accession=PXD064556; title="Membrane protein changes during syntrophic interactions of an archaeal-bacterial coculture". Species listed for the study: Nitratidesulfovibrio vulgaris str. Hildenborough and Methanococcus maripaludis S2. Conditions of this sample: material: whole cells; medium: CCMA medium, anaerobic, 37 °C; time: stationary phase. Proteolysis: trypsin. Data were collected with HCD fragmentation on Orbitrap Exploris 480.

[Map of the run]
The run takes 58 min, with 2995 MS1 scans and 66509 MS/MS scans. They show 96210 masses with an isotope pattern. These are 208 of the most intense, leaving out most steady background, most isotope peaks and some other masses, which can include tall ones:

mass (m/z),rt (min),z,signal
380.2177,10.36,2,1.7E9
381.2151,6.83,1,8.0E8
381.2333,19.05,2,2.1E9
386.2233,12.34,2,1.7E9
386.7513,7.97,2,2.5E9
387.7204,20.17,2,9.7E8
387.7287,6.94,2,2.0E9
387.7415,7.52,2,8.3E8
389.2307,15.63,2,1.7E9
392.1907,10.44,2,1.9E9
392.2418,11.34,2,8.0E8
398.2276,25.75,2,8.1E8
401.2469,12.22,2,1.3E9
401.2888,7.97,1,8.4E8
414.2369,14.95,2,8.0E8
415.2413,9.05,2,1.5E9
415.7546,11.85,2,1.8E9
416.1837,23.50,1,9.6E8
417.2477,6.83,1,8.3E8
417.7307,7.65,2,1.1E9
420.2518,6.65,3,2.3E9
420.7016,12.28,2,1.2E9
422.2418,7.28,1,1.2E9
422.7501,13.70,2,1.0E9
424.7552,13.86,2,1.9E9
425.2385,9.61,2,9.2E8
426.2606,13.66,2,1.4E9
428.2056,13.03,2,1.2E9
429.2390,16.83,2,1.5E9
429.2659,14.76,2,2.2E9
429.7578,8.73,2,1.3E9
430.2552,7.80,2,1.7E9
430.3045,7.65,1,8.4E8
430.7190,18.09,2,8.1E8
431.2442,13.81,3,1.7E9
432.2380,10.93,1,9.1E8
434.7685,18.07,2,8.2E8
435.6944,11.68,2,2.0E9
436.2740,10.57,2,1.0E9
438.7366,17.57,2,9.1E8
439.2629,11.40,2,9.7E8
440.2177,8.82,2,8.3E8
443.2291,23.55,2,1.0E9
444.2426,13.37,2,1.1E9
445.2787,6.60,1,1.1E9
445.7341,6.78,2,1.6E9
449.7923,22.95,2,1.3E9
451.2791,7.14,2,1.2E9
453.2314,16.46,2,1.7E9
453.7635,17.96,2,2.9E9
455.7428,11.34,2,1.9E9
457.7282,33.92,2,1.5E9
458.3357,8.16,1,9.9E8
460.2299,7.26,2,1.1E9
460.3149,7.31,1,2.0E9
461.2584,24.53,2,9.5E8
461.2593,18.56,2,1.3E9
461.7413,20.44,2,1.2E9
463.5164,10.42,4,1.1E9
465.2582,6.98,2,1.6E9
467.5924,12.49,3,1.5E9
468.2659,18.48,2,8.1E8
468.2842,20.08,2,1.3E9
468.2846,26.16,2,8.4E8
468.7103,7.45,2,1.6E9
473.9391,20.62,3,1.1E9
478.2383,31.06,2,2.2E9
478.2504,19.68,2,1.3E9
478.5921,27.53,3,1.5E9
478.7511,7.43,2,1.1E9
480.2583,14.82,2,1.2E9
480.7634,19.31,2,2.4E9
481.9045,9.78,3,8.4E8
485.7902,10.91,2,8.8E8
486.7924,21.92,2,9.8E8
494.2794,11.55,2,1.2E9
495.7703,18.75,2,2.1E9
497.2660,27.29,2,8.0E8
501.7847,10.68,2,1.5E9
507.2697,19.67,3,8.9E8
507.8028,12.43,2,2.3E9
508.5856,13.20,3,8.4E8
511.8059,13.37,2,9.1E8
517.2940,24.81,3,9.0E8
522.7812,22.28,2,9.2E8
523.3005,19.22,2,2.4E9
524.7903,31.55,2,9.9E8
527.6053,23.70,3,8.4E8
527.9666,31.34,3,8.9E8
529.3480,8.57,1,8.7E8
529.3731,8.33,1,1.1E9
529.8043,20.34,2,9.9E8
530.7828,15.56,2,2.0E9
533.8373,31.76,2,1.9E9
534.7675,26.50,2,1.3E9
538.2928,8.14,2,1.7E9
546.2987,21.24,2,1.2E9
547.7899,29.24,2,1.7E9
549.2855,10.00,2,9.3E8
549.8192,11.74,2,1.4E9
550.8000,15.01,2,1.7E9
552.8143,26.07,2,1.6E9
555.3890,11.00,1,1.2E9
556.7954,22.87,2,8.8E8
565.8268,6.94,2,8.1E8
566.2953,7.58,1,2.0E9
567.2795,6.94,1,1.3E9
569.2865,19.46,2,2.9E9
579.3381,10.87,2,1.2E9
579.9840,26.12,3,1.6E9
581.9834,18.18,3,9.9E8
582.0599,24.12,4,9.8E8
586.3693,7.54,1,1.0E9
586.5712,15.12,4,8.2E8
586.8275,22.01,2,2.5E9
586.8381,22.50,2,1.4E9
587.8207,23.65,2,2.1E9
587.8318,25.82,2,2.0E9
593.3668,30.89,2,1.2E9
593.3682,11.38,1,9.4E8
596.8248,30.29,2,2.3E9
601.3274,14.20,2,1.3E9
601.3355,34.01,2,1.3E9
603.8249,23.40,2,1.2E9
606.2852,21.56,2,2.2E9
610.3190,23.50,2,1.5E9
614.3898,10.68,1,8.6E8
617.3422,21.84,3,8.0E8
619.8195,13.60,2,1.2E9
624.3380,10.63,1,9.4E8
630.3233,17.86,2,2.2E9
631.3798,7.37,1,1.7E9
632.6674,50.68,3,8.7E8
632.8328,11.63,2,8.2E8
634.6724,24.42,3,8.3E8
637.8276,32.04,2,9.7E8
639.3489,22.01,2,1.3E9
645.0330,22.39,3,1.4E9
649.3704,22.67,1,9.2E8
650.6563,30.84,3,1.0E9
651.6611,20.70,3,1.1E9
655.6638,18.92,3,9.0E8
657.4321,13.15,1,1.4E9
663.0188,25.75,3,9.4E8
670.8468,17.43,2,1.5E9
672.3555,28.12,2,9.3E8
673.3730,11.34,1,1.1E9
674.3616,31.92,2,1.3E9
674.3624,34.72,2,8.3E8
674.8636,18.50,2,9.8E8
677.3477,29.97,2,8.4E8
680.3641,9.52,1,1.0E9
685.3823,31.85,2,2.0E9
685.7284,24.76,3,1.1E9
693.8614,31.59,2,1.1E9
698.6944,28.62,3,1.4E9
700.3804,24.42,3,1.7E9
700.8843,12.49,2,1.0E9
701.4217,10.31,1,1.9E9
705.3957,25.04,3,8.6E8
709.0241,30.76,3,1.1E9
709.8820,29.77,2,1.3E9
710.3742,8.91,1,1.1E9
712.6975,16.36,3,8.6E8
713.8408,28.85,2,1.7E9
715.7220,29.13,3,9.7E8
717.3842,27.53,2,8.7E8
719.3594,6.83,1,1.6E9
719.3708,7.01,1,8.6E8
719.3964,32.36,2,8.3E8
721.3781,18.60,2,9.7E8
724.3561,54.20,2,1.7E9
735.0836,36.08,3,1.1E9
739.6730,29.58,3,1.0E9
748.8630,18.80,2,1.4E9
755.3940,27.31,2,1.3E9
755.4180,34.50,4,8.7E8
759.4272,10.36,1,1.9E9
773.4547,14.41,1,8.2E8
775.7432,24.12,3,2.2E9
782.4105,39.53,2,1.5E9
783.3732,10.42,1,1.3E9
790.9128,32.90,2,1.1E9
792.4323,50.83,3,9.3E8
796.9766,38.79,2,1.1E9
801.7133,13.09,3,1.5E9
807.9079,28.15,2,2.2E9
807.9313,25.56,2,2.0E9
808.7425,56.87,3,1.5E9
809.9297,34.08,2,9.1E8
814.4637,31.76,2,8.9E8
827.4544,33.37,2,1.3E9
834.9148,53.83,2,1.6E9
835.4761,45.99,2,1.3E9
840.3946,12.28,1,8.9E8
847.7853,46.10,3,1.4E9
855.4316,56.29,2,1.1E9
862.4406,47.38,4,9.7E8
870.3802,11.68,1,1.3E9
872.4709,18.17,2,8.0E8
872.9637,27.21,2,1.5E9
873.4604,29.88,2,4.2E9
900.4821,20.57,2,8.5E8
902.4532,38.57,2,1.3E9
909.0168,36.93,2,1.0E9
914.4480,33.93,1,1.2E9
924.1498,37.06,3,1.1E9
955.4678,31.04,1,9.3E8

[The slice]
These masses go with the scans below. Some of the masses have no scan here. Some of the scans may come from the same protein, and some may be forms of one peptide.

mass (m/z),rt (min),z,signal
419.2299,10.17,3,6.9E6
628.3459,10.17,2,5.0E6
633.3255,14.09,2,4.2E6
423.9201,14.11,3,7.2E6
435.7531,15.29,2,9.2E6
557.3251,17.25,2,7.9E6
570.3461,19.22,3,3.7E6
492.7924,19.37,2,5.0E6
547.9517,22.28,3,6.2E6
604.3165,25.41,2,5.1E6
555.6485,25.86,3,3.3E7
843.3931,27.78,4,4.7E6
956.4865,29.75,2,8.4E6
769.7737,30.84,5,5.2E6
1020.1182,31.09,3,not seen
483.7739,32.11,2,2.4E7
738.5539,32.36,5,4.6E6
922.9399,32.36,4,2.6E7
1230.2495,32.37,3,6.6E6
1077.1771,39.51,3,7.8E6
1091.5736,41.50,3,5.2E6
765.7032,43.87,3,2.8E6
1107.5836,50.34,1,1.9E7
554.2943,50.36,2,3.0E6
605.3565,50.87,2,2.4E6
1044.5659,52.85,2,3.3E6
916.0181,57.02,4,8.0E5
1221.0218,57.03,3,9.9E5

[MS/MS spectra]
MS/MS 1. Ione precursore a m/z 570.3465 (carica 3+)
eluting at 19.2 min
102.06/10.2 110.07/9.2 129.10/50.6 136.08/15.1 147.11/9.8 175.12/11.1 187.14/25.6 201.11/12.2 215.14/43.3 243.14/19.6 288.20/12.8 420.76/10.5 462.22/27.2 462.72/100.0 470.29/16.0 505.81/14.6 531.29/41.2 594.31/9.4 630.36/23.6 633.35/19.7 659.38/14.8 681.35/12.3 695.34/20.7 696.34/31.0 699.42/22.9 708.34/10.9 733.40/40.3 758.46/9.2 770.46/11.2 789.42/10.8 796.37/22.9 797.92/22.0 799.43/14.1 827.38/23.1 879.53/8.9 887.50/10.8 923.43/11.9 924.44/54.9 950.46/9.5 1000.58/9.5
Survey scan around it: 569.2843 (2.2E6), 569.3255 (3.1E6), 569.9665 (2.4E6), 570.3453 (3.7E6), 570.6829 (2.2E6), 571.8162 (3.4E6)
Fragment assignments:
699.42 → y7
470.29 → b8++
505.81 → b9++
770.46 → y8
175.12 → y1
420.76 → b7++
102.06 → imm. E
Rank 1: RRVESVLVAPTAGVVR (fairly high)
Likely co-fragmented peptide: LEAEHQIEKVGGELR/3 at m/z 569.98, with b2 243.14, y2 288.20, y5 531.29, y6 630.36, b6 708.34, y7 758.46, y8 887.50, b8 950.46, y9 1000.58

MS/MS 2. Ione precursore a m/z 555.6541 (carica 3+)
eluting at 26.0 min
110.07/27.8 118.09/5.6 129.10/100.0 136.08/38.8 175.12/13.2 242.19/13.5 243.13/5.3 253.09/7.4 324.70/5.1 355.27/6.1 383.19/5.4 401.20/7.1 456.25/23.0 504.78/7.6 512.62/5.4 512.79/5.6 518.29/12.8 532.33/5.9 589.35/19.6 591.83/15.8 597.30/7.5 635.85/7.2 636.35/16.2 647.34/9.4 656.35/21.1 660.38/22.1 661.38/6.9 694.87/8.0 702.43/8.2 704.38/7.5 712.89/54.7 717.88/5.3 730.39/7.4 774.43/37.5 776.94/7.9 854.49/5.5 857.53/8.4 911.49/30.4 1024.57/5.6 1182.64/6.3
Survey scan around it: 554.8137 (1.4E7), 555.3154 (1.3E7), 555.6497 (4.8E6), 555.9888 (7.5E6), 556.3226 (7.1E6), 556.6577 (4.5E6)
Fragment assignments: no assignments
Rank 1: no confident match
Some peaks fit a peptide that may have been co-isolated: LKIESAIHNAGPFLR/3 at m/z 555.99, with y1 175.12, b2 242.19, b3 355.27, y4 532.33, y5 589.35, y6 660.38, y7 774.43, y8 911.49, y9 1024.57, y11 1182.64

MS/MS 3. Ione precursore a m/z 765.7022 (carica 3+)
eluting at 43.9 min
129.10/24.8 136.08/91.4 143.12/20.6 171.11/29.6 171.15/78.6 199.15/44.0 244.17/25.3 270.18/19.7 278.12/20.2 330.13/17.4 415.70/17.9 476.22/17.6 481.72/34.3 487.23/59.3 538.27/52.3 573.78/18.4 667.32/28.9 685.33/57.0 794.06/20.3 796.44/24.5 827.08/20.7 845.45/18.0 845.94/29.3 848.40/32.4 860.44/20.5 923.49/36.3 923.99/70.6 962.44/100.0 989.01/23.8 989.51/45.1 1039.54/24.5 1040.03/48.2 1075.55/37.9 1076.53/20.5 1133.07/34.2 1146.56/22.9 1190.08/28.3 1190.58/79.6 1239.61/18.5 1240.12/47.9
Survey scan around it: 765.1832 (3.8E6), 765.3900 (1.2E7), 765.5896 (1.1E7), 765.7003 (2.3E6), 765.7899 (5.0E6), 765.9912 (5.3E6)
Fragment assignments: no assignments
Rank 1: no peptide assigned

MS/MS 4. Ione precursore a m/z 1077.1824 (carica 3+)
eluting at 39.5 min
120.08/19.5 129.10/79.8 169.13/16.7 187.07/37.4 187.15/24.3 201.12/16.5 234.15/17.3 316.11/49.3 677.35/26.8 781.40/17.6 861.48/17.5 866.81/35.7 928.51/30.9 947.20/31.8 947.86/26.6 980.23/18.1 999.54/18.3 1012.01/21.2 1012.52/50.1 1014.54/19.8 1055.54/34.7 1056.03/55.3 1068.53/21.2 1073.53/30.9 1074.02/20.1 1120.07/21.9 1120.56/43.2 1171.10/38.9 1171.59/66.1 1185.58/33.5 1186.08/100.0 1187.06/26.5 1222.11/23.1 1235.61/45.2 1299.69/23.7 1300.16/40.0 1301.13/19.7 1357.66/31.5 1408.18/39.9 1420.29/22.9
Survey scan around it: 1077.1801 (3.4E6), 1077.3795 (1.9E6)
Fragment assignments:
1186.08 → y20++
129.10 → y1-H2O
1056.03 → y18++
1012.52 → y17++
316.11 → b3
1235.61 → y21++
1120.56 → y19++
1408.18 → y24++
187.07 → b2
1055.54 → y8
1357.66 → y23++
Rank 1: GEEVTDEVMESPASIVWDQ[Deamidated]AENRLHMQK (low); GEEVTDEVMESPASIVWDQAEN[Deamidated]RLHMQK (very low); GEEVTDEVMESPASIVWDQAENRLHMQ[Deamidated]K (very low)

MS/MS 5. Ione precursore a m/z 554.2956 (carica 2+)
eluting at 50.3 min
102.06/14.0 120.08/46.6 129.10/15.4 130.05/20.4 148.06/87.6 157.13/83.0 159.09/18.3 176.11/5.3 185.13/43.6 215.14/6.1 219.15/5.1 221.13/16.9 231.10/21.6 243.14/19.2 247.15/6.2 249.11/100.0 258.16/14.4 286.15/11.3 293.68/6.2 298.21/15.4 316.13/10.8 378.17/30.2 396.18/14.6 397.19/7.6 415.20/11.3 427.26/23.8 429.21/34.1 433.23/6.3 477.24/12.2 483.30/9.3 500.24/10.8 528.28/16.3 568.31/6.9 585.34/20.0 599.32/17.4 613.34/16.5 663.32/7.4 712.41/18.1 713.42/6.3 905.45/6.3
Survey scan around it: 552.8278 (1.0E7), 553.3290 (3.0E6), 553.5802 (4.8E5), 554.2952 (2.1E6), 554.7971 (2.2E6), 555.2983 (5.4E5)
Fragment assignments:
249.11 → y2
148.06 → y1
157.13 → a2
120.08 → imm. F
185.13 → b2
429.21 → internal-LEW
378.17 → y3-H2O
427.26 → b4
231.10 → y2-H2O
130.05 → y1-H2O
585.34 → a5
243.14 → internal-LE
159.09 → imm. W
712.41 → b6
613.34 → b5
528.28 → internal-LEWV
298.21 → b3
396.18 → y3
258.16 → internal-WV-CO
102.06 → imm. E
477.24 → y4-H2O
415.20 → internal-EWV
286.15 → internal-WV
316.13 → internal-EW
397.19 → internal-EWV-H2O
663.32 → y5-H2O
905.45 → y7-H2O
433.23 → internal-WVF
247.15 → internal-VF
215.14 → internal-LE-CO
219.15 → internal-VF-CO
Rank 1: AILEWVFTE (high)

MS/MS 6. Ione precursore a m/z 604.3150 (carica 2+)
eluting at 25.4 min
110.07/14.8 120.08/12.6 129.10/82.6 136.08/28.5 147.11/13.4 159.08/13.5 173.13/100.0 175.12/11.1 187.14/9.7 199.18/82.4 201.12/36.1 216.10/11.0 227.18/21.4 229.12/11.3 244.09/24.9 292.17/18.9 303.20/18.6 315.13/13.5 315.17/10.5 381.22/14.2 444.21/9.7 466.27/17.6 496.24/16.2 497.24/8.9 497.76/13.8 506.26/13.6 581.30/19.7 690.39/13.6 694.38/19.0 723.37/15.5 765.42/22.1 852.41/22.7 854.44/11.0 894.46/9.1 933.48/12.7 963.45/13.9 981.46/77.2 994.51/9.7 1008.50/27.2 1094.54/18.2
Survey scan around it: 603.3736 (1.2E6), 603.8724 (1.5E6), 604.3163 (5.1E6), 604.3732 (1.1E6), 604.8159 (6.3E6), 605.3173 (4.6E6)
Fragment assignments:
129.10 → y1-H2O
199.18 → a2
981.46 → y8
852.41 → y7
227.18 → b2
581.30 → b5-H2O
694.38 → b6-H2O
1094.54 → y9
496.24 → y4
723.37 → y6
381.22 → y3
963.45 → y8-H2O
147.11 → y1
120.08 → imm. F
Rank 1: IIEENLDFSK (high)

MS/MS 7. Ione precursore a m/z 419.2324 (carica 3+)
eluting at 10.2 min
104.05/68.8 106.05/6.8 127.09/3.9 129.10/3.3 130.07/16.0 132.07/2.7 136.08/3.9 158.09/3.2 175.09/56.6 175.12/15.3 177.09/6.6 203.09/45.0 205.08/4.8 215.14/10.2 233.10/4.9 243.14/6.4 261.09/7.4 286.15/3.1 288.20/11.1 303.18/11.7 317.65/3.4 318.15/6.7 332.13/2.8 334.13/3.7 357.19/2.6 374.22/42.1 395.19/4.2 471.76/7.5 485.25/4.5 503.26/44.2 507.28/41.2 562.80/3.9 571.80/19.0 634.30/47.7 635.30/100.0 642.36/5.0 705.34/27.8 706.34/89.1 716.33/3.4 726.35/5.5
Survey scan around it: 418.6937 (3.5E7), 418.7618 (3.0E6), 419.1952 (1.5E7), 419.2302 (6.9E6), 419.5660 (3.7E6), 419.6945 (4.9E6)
Fragment assignments:
507.28 → y9++
571.80 → y10++
175.12 → y1
288.20 → y2
215.14 → a2
471.76 → y8++
243.14 → b2
642.36 → y5
562.80 → y10-H2O++
158.09 → y1-NH3
Rank 1: LEAGSRPQEIR (high)
Likely co-fragmented peptide: MAMEAGAR/2 at m/z 418.69, with b2 203.09, y3 303.18, b3 334.13, y4 374.22, y5 503.26, y6 634.30, y7 705.34

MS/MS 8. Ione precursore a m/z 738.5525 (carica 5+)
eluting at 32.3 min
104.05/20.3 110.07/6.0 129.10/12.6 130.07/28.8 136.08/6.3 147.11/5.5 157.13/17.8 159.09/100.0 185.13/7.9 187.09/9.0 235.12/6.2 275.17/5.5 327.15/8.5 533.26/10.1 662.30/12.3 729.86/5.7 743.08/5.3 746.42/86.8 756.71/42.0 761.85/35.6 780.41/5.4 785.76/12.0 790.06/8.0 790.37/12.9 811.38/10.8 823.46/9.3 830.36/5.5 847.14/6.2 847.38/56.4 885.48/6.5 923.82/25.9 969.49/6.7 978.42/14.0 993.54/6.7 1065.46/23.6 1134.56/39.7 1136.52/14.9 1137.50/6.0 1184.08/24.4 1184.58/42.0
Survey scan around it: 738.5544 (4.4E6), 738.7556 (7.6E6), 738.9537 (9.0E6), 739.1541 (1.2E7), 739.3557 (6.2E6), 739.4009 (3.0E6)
Fragment assignments:
159.09 → imm. W
746.42 → b6
847.38 → y7
756.71 → b20+++
1184.58 → b21++ 13C
1134.56 → b20++
1184.08 → b21++
1065.46 → y9
104.05 → imm. M
157.13 → internal-AI-CO
978.42 → y8
129.10 → y1-H2O
662.30 → y5
533.26 → y4
185.13 → internal-AI
969.49 → b17++
136.08 → imm. Y
235.12 → internal-PH
110.07 → imm. H
147.11 → y1
830.36 → y7-NH3
275.17 → y2
Rank 1: IFLTRDPHMAIDGAHYVNTDVWASMGQEEEQK (fairly high)

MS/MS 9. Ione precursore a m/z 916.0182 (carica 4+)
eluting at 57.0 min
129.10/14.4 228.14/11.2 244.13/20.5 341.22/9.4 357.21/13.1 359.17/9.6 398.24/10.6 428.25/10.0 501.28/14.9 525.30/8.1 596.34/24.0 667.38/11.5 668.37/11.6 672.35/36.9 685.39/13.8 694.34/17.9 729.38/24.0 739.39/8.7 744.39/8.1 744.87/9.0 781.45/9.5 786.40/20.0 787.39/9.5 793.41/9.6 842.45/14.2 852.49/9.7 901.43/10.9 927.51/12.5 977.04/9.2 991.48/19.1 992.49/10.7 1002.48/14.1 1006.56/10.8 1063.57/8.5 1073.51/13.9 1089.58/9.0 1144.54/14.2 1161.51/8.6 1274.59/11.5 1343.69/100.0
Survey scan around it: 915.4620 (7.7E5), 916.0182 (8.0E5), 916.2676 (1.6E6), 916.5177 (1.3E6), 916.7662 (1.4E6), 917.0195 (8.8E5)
Fragment assignments:
1343.69 → y12
672.35 → y12++
596.34 → b7-H2O
244.13 → b3
991.48 → y8
842.45 → y16++
685.39 → b8
357.21 → b4
927.51 → y18++
667.38 → b8-H2O
228.14 → internal-NL
428.25 → b5
341.22 → internal-AVGL
977.04 → y19++
1089.58 → y22-H2O++
Rank 1: TAAIASVAPGISEALIATAVGLGVAIPAAIGYNLHMTR (low)

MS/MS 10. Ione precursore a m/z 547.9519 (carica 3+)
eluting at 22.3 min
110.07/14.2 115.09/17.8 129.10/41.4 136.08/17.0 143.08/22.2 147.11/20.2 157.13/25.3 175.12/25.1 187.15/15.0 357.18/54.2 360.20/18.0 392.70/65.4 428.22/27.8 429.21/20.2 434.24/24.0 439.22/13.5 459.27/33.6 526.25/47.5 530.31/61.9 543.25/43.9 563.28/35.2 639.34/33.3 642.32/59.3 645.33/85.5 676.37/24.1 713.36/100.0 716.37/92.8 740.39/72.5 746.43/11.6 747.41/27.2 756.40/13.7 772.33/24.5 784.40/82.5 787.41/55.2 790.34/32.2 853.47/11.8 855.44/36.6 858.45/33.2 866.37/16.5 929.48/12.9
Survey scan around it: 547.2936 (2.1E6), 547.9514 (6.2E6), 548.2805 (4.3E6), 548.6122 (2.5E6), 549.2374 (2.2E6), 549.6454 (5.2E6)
Fragment assignments:
713.36 → b7
716.37 → y7
645.33 → y6
784.40 → b8
392.70 → b8++
530.31 → y5
642.32 → b6
787.41 → y8
543.25 → b5
855.44 → b9
459.27 → y4
858.45 → y9
428.22 → b4
175.12 → y1
143.08 → internal-AA
360.20 → y3
115.09 → internal-AA-CO
756.40 → a8
929.48 → y10
Rank 1: RAEADVAAAAADAVNAR (high)
Likely co-fragmented peptide: KNEMEGTITLSYEK/3 at m/z 548.27, with y1 147.11, y3 439.22, y4 526.25, y5 639.34, y6 740.39, b7 790.34, y7 853.47

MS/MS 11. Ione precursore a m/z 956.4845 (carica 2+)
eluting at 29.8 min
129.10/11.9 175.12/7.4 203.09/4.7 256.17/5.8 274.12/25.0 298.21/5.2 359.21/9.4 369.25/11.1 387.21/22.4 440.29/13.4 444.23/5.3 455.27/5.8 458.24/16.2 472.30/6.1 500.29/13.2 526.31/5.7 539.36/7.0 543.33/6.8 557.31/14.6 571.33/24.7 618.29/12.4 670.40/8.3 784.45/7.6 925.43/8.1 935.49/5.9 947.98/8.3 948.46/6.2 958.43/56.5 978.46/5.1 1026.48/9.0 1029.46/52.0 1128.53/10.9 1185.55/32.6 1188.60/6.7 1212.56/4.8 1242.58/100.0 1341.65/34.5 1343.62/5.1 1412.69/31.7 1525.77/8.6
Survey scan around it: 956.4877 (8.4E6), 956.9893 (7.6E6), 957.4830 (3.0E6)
Fragment assignments:
1242.58 → y12
958.43 → y8
1029.46 → y9
1341.65 → y13
1185.55 → y11
1412.69 → y14
274.12 → b3
571.33 → b6
387.21 → b4
500.29 → b5
618.29 → y5
369.25 → internal-AALL
1128.53 → y10
359.21 → a4
1525.77 → y15
670.40 → b7
947.98 → p-NH3++
784.45 → b9
175.12 → y1
543.33 → a6
472.30 → a5
256.17 → internal-AAL
298.21 → internal-ALL
203.09 → b2
Rank 1: MAALLAVGGVAPQDEENAR (high)

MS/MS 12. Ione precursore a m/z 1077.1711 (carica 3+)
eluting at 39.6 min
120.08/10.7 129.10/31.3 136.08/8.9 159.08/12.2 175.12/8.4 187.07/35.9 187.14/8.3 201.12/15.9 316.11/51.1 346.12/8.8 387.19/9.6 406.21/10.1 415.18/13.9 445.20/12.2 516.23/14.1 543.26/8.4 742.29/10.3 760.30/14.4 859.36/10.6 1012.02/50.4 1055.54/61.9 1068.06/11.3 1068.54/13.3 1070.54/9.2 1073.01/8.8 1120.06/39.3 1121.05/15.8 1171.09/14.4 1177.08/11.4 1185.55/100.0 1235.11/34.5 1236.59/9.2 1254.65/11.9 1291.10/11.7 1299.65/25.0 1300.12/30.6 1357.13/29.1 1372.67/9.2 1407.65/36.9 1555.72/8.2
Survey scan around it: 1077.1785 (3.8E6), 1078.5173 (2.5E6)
Fragment assignments:
1185.55 → y20++
1055.54 → y8
316.11 → b3
1012.02 → y17++
1120.06 → y19++
1407.65 → y24++
187.07 → b2
1235.11 → y21++
129.10 → y1-H2O
1357.13 → y23++
201.12 → internal-VT
760.30 → b7
516.23 → b5
415.18 → b4
159.08 → a2
445.20 → internal-EVTD
1254.65 → y10
1291.10 → y22-NH3++
1177.08 → y20-NH3++
859.36 → b8
742.29 → b7-H2O
406.21 → y3
387.19 → a4
543.26 → y4
1555.72 → y12
Rank 1: GEEVTDEVMESPASIVWDQAENRLHMQK selected as M+1 (fairly high)

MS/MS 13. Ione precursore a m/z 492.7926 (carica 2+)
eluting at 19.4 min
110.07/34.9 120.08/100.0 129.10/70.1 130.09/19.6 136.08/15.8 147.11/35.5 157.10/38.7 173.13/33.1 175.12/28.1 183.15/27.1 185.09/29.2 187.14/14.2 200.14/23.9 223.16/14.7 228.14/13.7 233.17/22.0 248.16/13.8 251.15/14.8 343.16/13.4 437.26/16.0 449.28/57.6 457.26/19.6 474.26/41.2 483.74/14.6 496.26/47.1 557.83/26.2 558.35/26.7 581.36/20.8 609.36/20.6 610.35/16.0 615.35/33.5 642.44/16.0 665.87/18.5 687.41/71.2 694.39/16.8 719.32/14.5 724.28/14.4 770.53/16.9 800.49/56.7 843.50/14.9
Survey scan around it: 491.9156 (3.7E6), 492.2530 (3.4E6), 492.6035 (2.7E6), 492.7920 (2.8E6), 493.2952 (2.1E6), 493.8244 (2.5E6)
Fragment assignments:
687.41 → y6
129.10 → y1-H2O
449.28 → y8++
800.49 → y7
157.10 → a2
147.11 → y1
185.09 → b2
130.09 → y1-NH3
343.16 → internal-EVN
Rank 1: SPIEVNVVK (high)

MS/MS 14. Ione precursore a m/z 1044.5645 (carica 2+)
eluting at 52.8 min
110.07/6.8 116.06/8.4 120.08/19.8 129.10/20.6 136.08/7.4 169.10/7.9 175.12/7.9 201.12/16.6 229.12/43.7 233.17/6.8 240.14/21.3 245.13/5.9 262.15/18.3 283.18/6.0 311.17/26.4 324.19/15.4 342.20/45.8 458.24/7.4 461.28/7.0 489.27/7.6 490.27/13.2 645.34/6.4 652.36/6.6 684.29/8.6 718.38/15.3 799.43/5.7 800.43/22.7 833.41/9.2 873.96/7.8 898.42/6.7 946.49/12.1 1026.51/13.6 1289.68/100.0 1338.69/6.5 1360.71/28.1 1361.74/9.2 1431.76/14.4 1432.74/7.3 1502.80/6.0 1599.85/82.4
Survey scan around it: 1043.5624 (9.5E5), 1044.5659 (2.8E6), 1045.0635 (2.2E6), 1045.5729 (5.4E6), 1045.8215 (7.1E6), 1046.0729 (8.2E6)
Fragment assignments:
1289.68 → y11
1599.85 → y15
342.20 → b3
229.12 → b2
1360.71 → y12
311.17 → internal-PAAA
800.43 → y15++
240.14 → internal-PAA
120.08 → imm. F
262.15 → y2
201.12 → a2
324.19 → b3-H2O
718.38 → y6
1431.76 → y13
490.27 → y4
946.49 → y8
833.41 → y7
175.12 → y1
169.10 → internal-PA
873.96 → y16++
489.27 → b4
461.28 → a4
645.34 → y11++
1502.80 → y14
245.13 → internal-FP
799.43 → b8
Rank 1: EVLFPAAAPFVLDIDLDSR (high)

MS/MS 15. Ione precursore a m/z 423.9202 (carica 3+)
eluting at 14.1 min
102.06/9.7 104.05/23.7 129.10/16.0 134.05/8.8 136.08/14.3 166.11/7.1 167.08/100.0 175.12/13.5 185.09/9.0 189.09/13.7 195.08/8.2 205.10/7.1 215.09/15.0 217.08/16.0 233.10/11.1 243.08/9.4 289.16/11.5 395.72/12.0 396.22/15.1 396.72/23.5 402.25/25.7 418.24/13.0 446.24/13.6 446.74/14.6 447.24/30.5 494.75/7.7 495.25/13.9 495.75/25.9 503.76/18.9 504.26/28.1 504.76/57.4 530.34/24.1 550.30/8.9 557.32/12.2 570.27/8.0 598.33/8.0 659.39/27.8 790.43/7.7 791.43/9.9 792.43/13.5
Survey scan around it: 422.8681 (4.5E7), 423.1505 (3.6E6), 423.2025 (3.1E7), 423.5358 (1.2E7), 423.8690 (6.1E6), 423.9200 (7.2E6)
Fragment assignments:
175.12 → y1
418.24 → p-NH3+++
557.32 → y9++
102.06 → imm. E
598.33 → b5
166.11 → y2++
Rank 1: RQELAVLERR (fairly high)
Likely co-fragmented peptide: EMDTMEKLNR/3 at m/z 422.87, with y2 289.16, y3 402.25, y4 530.34, y5 659.39, y6 790.43

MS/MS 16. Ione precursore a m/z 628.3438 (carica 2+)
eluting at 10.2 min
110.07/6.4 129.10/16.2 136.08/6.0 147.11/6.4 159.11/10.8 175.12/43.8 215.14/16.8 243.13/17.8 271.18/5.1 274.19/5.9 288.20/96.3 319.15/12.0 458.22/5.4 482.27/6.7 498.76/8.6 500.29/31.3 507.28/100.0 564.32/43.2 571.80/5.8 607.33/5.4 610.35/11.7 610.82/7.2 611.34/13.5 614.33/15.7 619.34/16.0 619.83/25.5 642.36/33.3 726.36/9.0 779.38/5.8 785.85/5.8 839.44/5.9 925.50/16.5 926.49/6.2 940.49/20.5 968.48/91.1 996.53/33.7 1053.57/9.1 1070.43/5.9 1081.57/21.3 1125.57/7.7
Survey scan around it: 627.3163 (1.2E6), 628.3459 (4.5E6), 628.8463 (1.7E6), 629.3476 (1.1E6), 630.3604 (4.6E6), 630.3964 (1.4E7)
The same neutral mass as scan 7, at another charge and at about the same time. The peaks in common include scan 7's b2, y1, y2, y5, y9++ and y10++.
Fragment assignments:
507.28 → y9++
288.20 → y2
968.48 → b9
175.12 → y1
996.53 → y9-NH3
642.36 → y5
619.83 → p-NH3++
1081.57 → b10
940.49 → a9
243.13 → b2
215.14 → a2
925.50 → y8-NH3
619.34 → p-H2O++
614.33 → b6
1053.57 → a10
498.76 → y9-NH3++
1125.57 → y10-NH3
839.44 → b8
571.80 → y10++
271.18 → y2-NH3
Rank 1: LEAGSRPQEIR (high)

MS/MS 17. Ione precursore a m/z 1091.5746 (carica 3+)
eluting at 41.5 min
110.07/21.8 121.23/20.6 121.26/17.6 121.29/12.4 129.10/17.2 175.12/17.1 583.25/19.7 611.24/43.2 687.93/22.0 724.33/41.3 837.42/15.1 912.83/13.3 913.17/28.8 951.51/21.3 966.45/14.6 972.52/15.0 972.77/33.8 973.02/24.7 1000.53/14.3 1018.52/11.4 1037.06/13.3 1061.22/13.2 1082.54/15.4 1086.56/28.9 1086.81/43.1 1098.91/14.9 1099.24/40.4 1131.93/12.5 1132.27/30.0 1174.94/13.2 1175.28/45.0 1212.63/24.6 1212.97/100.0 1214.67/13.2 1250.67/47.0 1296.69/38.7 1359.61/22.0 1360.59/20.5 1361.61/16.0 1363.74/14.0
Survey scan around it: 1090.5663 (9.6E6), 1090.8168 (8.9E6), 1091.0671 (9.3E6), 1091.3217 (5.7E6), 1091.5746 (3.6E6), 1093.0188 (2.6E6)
Fragment assignments: no assignments
Rank 1: unidentified

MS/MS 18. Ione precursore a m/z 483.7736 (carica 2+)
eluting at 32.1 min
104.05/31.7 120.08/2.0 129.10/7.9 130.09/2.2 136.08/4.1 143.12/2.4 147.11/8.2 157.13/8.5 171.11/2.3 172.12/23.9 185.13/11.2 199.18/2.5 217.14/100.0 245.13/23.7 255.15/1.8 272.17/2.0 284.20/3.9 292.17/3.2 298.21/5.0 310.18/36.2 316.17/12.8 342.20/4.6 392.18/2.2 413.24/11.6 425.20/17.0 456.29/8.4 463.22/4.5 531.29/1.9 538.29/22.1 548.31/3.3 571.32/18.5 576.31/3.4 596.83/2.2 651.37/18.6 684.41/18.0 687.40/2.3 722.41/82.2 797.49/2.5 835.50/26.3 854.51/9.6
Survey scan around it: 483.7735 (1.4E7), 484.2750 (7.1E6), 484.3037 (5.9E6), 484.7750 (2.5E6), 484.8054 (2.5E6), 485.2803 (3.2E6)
Fragment assignments:
217.14 → a2
722.41 → y6
310.18 → y2
104.05 → imm. M
835.50 → y7
245.13 → b2
538.29 → y4
651.37 → y5
425.20 → y3
316.17 → b3
413.24 → internal-AILD
185.13 → internal-LA
157.13 → internal-LA-CO
147.11 → y1
129.10 → y1-H2O
298.21 → internal-LAI
342.20 → internal-ILD
136.08 → imm. Y
292.17 → y2-H2O
130.09 → y1-NH3
392.18 → internal-LDY
Rank 1: MLAILDYK (high)
Likely co-fragmented peptide: LGIIDALPR/2 at m/z 484.30, with b2 171.11, y2 272.17, b3 284.20, y4 456.29, y5 571.32, y6 684.41, y7 797.49, y8 854.51

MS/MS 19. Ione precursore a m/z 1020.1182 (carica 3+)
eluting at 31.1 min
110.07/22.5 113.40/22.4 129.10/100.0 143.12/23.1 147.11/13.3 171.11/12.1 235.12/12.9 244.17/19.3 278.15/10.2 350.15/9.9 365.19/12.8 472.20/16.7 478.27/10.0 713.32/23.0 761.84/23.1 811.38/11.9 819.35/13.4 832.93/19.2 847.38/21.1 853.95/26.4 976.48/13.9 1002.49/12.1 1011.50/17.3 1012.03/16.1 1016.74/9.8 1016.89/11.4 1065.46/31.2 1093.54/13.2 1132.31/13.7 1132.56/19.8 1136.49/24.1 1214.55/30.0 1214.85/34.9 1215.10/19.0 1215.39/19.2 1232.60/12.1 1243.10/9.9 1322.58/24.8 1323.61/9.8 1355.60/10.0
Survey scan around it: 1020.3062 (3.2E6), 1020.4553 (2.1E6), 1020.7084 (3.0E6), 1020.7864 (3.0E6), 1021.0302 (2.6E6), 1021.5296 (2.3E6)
Relative to scan 8, the neutral mass is about 630.39 Da lighter. Shared peaks include scan 8's y1, y7 and y9. Shifted by that mass, divided by the ion's charge: scan 8's b20++ to 819.35 (b15++ here).
Fragment assignments:
129.10 → y1-H2O
1065.46 → y9
1322.58 → y11
1136.49 → y10
761.84 → b14++
110.07 → imm. H
847.38 → y7
819.35 → b15++
147.11 → y1
350.15 → b3
Rank 1: DPHMAIDGAHYVNTDVWASMGQEEEQK (fairly high)

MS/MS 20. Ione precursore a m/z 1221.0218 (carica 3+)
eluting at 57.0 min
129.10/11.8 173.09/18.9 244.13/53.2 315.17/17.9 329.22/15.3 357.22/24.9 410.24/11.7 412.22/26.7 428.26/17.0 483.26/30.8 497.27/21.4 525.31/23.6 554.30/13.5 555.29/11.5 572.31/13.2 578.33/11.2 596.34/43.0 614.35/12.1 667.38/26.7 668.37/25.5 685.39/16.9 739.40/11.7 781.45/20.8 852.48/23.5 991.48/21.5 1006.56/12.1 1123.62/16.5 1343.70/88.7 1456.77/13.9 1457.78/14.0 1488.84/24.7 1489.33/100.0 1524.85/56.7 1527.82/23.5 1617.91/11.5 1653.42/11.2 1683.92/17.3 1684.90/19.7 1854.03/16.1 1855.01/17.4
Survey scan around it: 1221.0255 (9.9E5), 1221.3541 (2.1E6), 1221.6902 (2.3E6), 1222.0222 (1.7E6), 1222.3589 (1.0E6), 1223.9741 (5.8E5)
Fragment assignments:
1343.70 → y12
244.13 → b3
596.34 → b7-H2O
667.38 → b8-H2O
357.22 → b4
1488.84 → y30++
1527.82 → y14
991.48 → y8
497.27 → b6-H2O
1684.90 → b36-NH3++
173.09 → b2
1683.92 → y16
428.26 → b5
685.39 → b8
1854.03 → y18
1457.78 → y13 13C
1456.77 → y13
614.35 → b7
410.24 → b5-H2O
Rank 1: TAAIASVAPGISEALIATAVGLGVAIPAAIGYNLHMTR (fairly high)

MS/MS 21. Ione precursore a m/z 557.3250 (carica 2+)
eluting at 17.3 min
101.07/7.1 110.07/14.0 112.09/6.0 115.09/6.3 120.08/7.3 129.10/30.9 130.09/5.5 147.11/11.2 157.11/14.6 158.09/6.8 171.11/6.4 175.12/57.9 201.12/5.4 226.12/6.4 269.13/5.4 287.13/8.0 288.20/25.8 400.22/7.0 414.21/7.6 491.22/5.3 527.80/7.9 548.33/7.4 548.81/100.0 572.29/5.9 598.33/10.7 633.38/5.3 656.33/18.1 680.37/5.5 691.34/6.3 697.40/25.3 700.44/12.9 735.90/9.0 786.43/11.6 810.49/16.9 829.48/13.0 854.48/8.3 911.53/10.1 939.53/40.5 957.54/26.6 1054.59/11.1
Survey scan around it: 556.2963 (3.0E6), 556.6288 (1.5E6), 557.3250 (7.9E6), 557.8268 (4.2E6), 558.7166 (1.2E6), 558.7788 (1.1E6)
Fragment assignments:
548.81 → p-NH3++
175.12 → y1
939.53 → b8
957.54 → y8
697.40 → b6
810.49 → b7
157.11 → y1-H2O
829.48 → y7
700.44 → y6
598.33 → b5
911.53 → a8
287.13 → y2-NH3
414.21 → b3
101.07 → imm. Q
400.22 → y3-NH3
158.09 → y1-NH3
171.11 → internal-AV
112.09 → imm. R-NH3
680.37 → b6-NH3
Rank 1: RQELAVLER (high)

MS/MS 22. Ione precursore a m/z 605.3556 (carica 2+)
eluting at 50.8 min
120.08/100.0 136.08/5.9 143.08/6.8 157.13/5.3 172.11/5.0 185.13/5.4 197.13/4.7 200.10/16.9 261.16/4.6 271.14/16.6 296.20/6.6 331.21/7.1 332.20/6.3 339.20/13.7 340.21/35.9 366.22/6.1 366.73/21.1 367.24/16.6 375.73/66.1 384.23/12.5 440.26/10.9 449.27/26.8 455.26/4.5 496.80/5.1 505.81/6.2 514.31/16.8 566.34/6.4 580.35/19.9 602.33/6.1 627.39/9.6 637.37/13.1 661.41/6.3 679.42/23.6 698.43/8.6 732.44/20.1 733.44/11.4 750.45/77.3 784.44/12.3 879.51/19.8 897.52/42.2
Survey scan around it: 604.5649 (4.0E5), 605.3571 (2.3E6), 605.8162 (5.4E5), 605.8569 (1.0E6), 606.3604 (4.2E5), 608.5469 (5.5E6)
Fragment assignments:
897.52 → y8
449.27 → y8++
879.51 → y8-H2O
200.10 → b2
384.23 → b4
440.26 → y8-H2O++
505.81 → y9++
366.22 → b4-H2O
496.80 → y9-H2O++
172.11 → a2
Rank 1: AQLALVREGPR (very low)

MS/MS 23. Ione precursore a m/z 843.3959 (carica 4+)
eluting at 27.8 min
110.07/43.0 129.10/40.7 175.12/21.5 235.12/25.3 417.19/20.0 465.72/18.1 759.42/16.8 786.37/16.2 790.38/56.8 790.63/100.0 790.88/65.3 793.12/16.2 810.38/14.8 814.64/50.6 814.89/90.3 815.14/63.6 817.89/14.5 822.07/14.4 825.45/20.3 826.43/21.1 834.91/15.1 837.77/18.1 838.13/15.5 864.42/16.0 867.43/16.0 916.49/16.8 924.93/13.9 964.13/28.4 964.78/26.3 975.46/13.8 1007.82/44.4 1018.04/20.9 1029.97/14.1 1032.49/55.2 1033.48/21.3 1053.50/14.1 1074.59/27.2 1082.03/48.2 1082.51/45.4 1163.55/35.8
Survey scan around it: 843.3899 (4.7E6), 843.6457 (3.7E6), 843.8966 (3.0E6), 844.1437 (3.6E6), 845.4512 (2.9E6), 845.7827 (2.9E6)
Fragment assignments:
790.63 → y27++++ 13C
814.89 → y28++++ 13C
790.88 → y27++++ 13C2
815.14 → y28++++ 13C2
790.38 → y27++++
1032.49 → y17++
814.64 → y28++++
1082.03 → y18++
1007.82 → y26+++
110.07 → imm. H
1163.55 → y19++
964.13 → y25+++
175.12 → y1
864.42 → y22+++
867.43 → y14++
817.89 → y13++
1053.50 → y27+++
924.93 → y15++
975.46 → y16++
Rank 1: DPHMAIDGAHYVNTDVWASMGQEEEQKRR (fairly high)

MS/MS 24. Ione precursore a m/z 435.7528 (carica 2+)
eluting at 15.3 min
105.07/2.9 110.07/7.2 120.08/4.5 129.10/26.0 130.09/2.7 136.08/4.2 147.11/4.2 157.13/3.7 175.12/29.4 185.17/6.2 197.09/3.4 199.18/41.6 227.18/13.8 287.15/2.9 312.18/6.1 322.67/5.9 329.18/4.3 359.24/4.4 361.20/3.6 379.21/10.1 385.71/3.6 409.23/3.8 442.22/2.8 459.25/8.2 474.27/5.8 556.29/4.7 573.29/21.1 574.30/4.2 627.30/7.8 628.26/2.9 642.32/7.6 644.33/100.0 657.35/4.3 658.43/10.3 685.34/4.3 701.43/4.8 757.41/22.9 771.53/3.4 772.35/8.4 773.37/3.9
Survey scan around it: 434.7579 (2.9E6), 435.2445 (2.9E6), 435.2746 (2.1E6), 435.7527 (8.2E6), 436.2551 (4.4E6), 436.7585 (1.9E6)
Fragment assignments:
644.33 → y5
199.18 → a2
175.12 → y1
757.41 → y6
573.29 → y4
227.18 → b2
379.21 → y6++
459.25 → y3
627.30 → y5-NH3
110.07 → imm. H
312.18 → y2
322.67 → y5++
120.08 → imm. F
287.15 → y4++
442.22 → y3-NH3
Rank 1: LLANFHR (high)

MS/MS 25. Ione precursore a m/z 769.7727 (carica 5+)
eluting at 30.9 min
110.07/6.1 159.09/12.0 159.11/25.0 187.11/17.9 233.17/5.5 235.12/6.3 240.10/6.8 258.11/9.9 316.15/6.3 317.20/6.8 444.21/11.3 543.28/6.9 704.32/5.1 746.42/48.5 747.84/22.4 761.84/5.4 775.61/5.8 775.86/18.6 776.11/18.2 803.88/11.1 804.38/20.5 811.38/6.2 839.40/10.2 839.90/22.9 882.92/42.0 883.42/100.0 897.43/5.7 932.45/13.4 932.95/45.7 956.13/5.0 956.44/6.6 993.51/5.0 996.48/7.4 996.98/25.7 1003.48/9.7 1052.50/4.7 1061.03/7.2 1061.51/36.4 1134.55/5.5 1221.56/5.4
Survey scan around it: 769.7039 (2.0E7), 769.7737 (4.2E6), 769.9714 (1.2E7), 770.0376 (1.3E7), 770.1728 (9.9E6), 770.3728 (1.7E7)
Against scan 8, the neutral mass is about 156.10 Da heavier. The peaks in common include scan 8's b6 and b20++. Shifted by that mass: that scan's y7 to 1003.48 (y8 here), y9 to 1221.56 (y10 here).
Fragment assignments:
746.42 → b6
159.09 → imm. W
1003.48 → y8
543.28 → y4-NH3
110.07 → imm. H
897.43 → y15++
233.17 → a2
1134.55 → b20++
1221.56 → y10
Rank 1: IFLTRDPHMAIDGAHYVNTDVWASMGQEEEQKR (low)

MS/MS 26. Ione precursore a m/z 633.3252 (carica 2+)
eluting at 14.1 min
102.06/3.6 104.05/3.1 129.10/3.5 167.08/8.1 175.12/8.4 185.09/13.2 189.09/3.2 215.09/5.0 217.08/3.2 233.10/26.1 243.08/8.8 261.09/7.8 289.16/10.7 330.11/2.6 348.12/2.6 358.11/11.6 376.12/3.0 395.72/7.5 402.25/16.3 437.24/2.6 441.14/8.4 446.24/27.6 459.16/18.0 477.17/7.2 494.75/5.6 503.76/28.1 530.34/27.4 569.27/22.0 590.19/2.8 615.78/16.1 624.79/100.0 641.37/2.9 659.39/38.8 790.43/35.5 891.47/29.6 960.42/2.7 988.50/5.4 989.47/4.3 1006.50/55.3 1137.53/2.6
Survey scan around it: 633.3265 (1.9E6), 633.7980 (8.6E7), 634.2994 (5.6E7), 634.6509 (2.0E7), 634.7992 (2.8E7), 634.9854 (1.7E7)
Fragment assignments: no assignments
Rank 1: not identified
Some peaks fit a peptide that may have been co-isolated: EMDTMEKLNR/2 at m/z 633.80, with y1 175.12, b2 261.09, y2 289.16, b3 376.12, y3 402.25, b4 477.17, y4 530.34, y5 659.39, y6 790.43, y7 891.47, y8 1006.50, y9 1137.53

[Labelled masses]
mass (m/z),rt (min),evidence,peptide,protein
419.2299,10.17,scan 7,LEAGSRPQEIR,Uncharacterized protein (Q72FT8)
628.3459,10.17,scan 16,LEAGSRPQEIR,Uncharacterized protein (Q72FT8)
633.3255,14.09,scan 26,unassigned,-
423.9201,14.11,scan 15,RQELAVLERR,Uncharacterized protein (Q72FT8)
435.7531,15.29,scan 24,LLANFHR,hisH
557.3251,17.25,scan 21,RQELAVLER,Uncharacterized protein (Q72FT8)
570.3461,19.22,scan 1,RRVESVLVAPTAGVVR,Uncharacterized protein (Q72FT8)
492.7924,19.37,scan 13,SPIEVNVVK,cobQ
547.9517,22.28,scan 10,RAEADVAAAAADAVNAR,Uncharacterized protein (Q72FT8)
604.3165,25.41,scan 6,IIEENLDFSK,cobQ
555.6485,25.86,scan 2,unassigned,-
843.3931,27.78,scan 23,DPHMAIDGAHYVNTDVWASMGQEEEQKRR,argF
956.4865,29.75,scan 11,MAALLAVGGVAPQDEENAR,Uncharacterized protein (Q72FT8)
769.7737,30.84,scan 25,IFLTRDPHMAIDGAHYVNTDVWASMGQEEEQKR (uncertain),"argF, if the peptide is right"
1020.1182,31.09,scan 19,DPHMAIDGAHYVNTDVWASMGQEEEQK,argF
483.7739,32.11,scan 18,MLAILDYK,hisH
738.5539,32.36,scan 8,IFLTRDPHMAIDGAHYVNTDVWASMGQEEEQK,argF
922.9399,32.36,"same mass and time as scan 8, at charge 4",IFLTRDPHMAIDGAHYVNTDVWASMGQEEEQK,argF
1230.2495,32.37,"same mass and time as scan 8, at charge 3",IFLTRDPHMAIDGAHYVNTDVWASMGQEEEQK,argF
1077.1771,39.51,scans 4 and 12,GEEVTDEVMESPASIVWDQAENRLHMQK selected as M+1,argF
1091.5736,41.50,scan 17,unassigned,-
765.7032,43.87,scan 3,unassigned,-
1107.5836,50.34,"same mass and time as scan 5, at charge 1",AILEWVFTE,argF
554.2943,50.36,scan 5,AILEWVFTE,argF
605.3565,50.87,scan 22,AQLALVREGPR (only a guess),"Uncharacterized protein (Q72FT8), if the peptide is right"
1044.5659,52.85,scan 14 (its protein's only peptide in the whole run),EVLFPAAAPFVLDIDLDSR,rimM (rests on one peptide)
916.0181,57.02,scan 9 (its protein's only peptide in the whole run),TAAIASVAPGISEALIATAVGLGVAIPAAIGYNLHMTR (uncertain),"tolQ-1, if the peptide is right (rests on one peptide)"
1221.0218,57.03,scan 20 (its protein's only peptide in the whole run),TAAIASVAPGISEALIATAVGLGVAIPAAIGYNLHMTR,tolQ-1 (rests on one peptide)

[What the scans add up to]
- Scans 1, 7, 10, 11, 15, 16 and 21: 6 peptides of Uncharacterized protein (DVU_0125, Q72FT8, Nitratidesulfovibrio vulgaris). These scans cover residues 99-126, 132-150 and 190-214 of its 377 residues. Scan 22 may belong here too.
- Scans 4, 5, 8, 12, 19 and 23: 5 peptides of Ornithine carbamoyltransferase (argF, Q72D35, Nitratidesulfovibrio vulgaris). These scans cover residues 199-232 and 264-300 of its 300 residues. Scan 25 may belong here too.
- Scans 6 and 13: 2 peptides of Probable cobyric acid synthase (cobQ, Q6LXX9, Methanococcus maripaludis). These scans cover residues 251-259 and 480-489 of its 492 residues.
- Scans 18 and 24: 2 peptides of Imidazole glycerol phosphate synthase subunit HisH (hisH, P61779, Nitratidesulfovibrio vulgaris). These scans cover residues 1-8 and 198-204 of its 213 residues.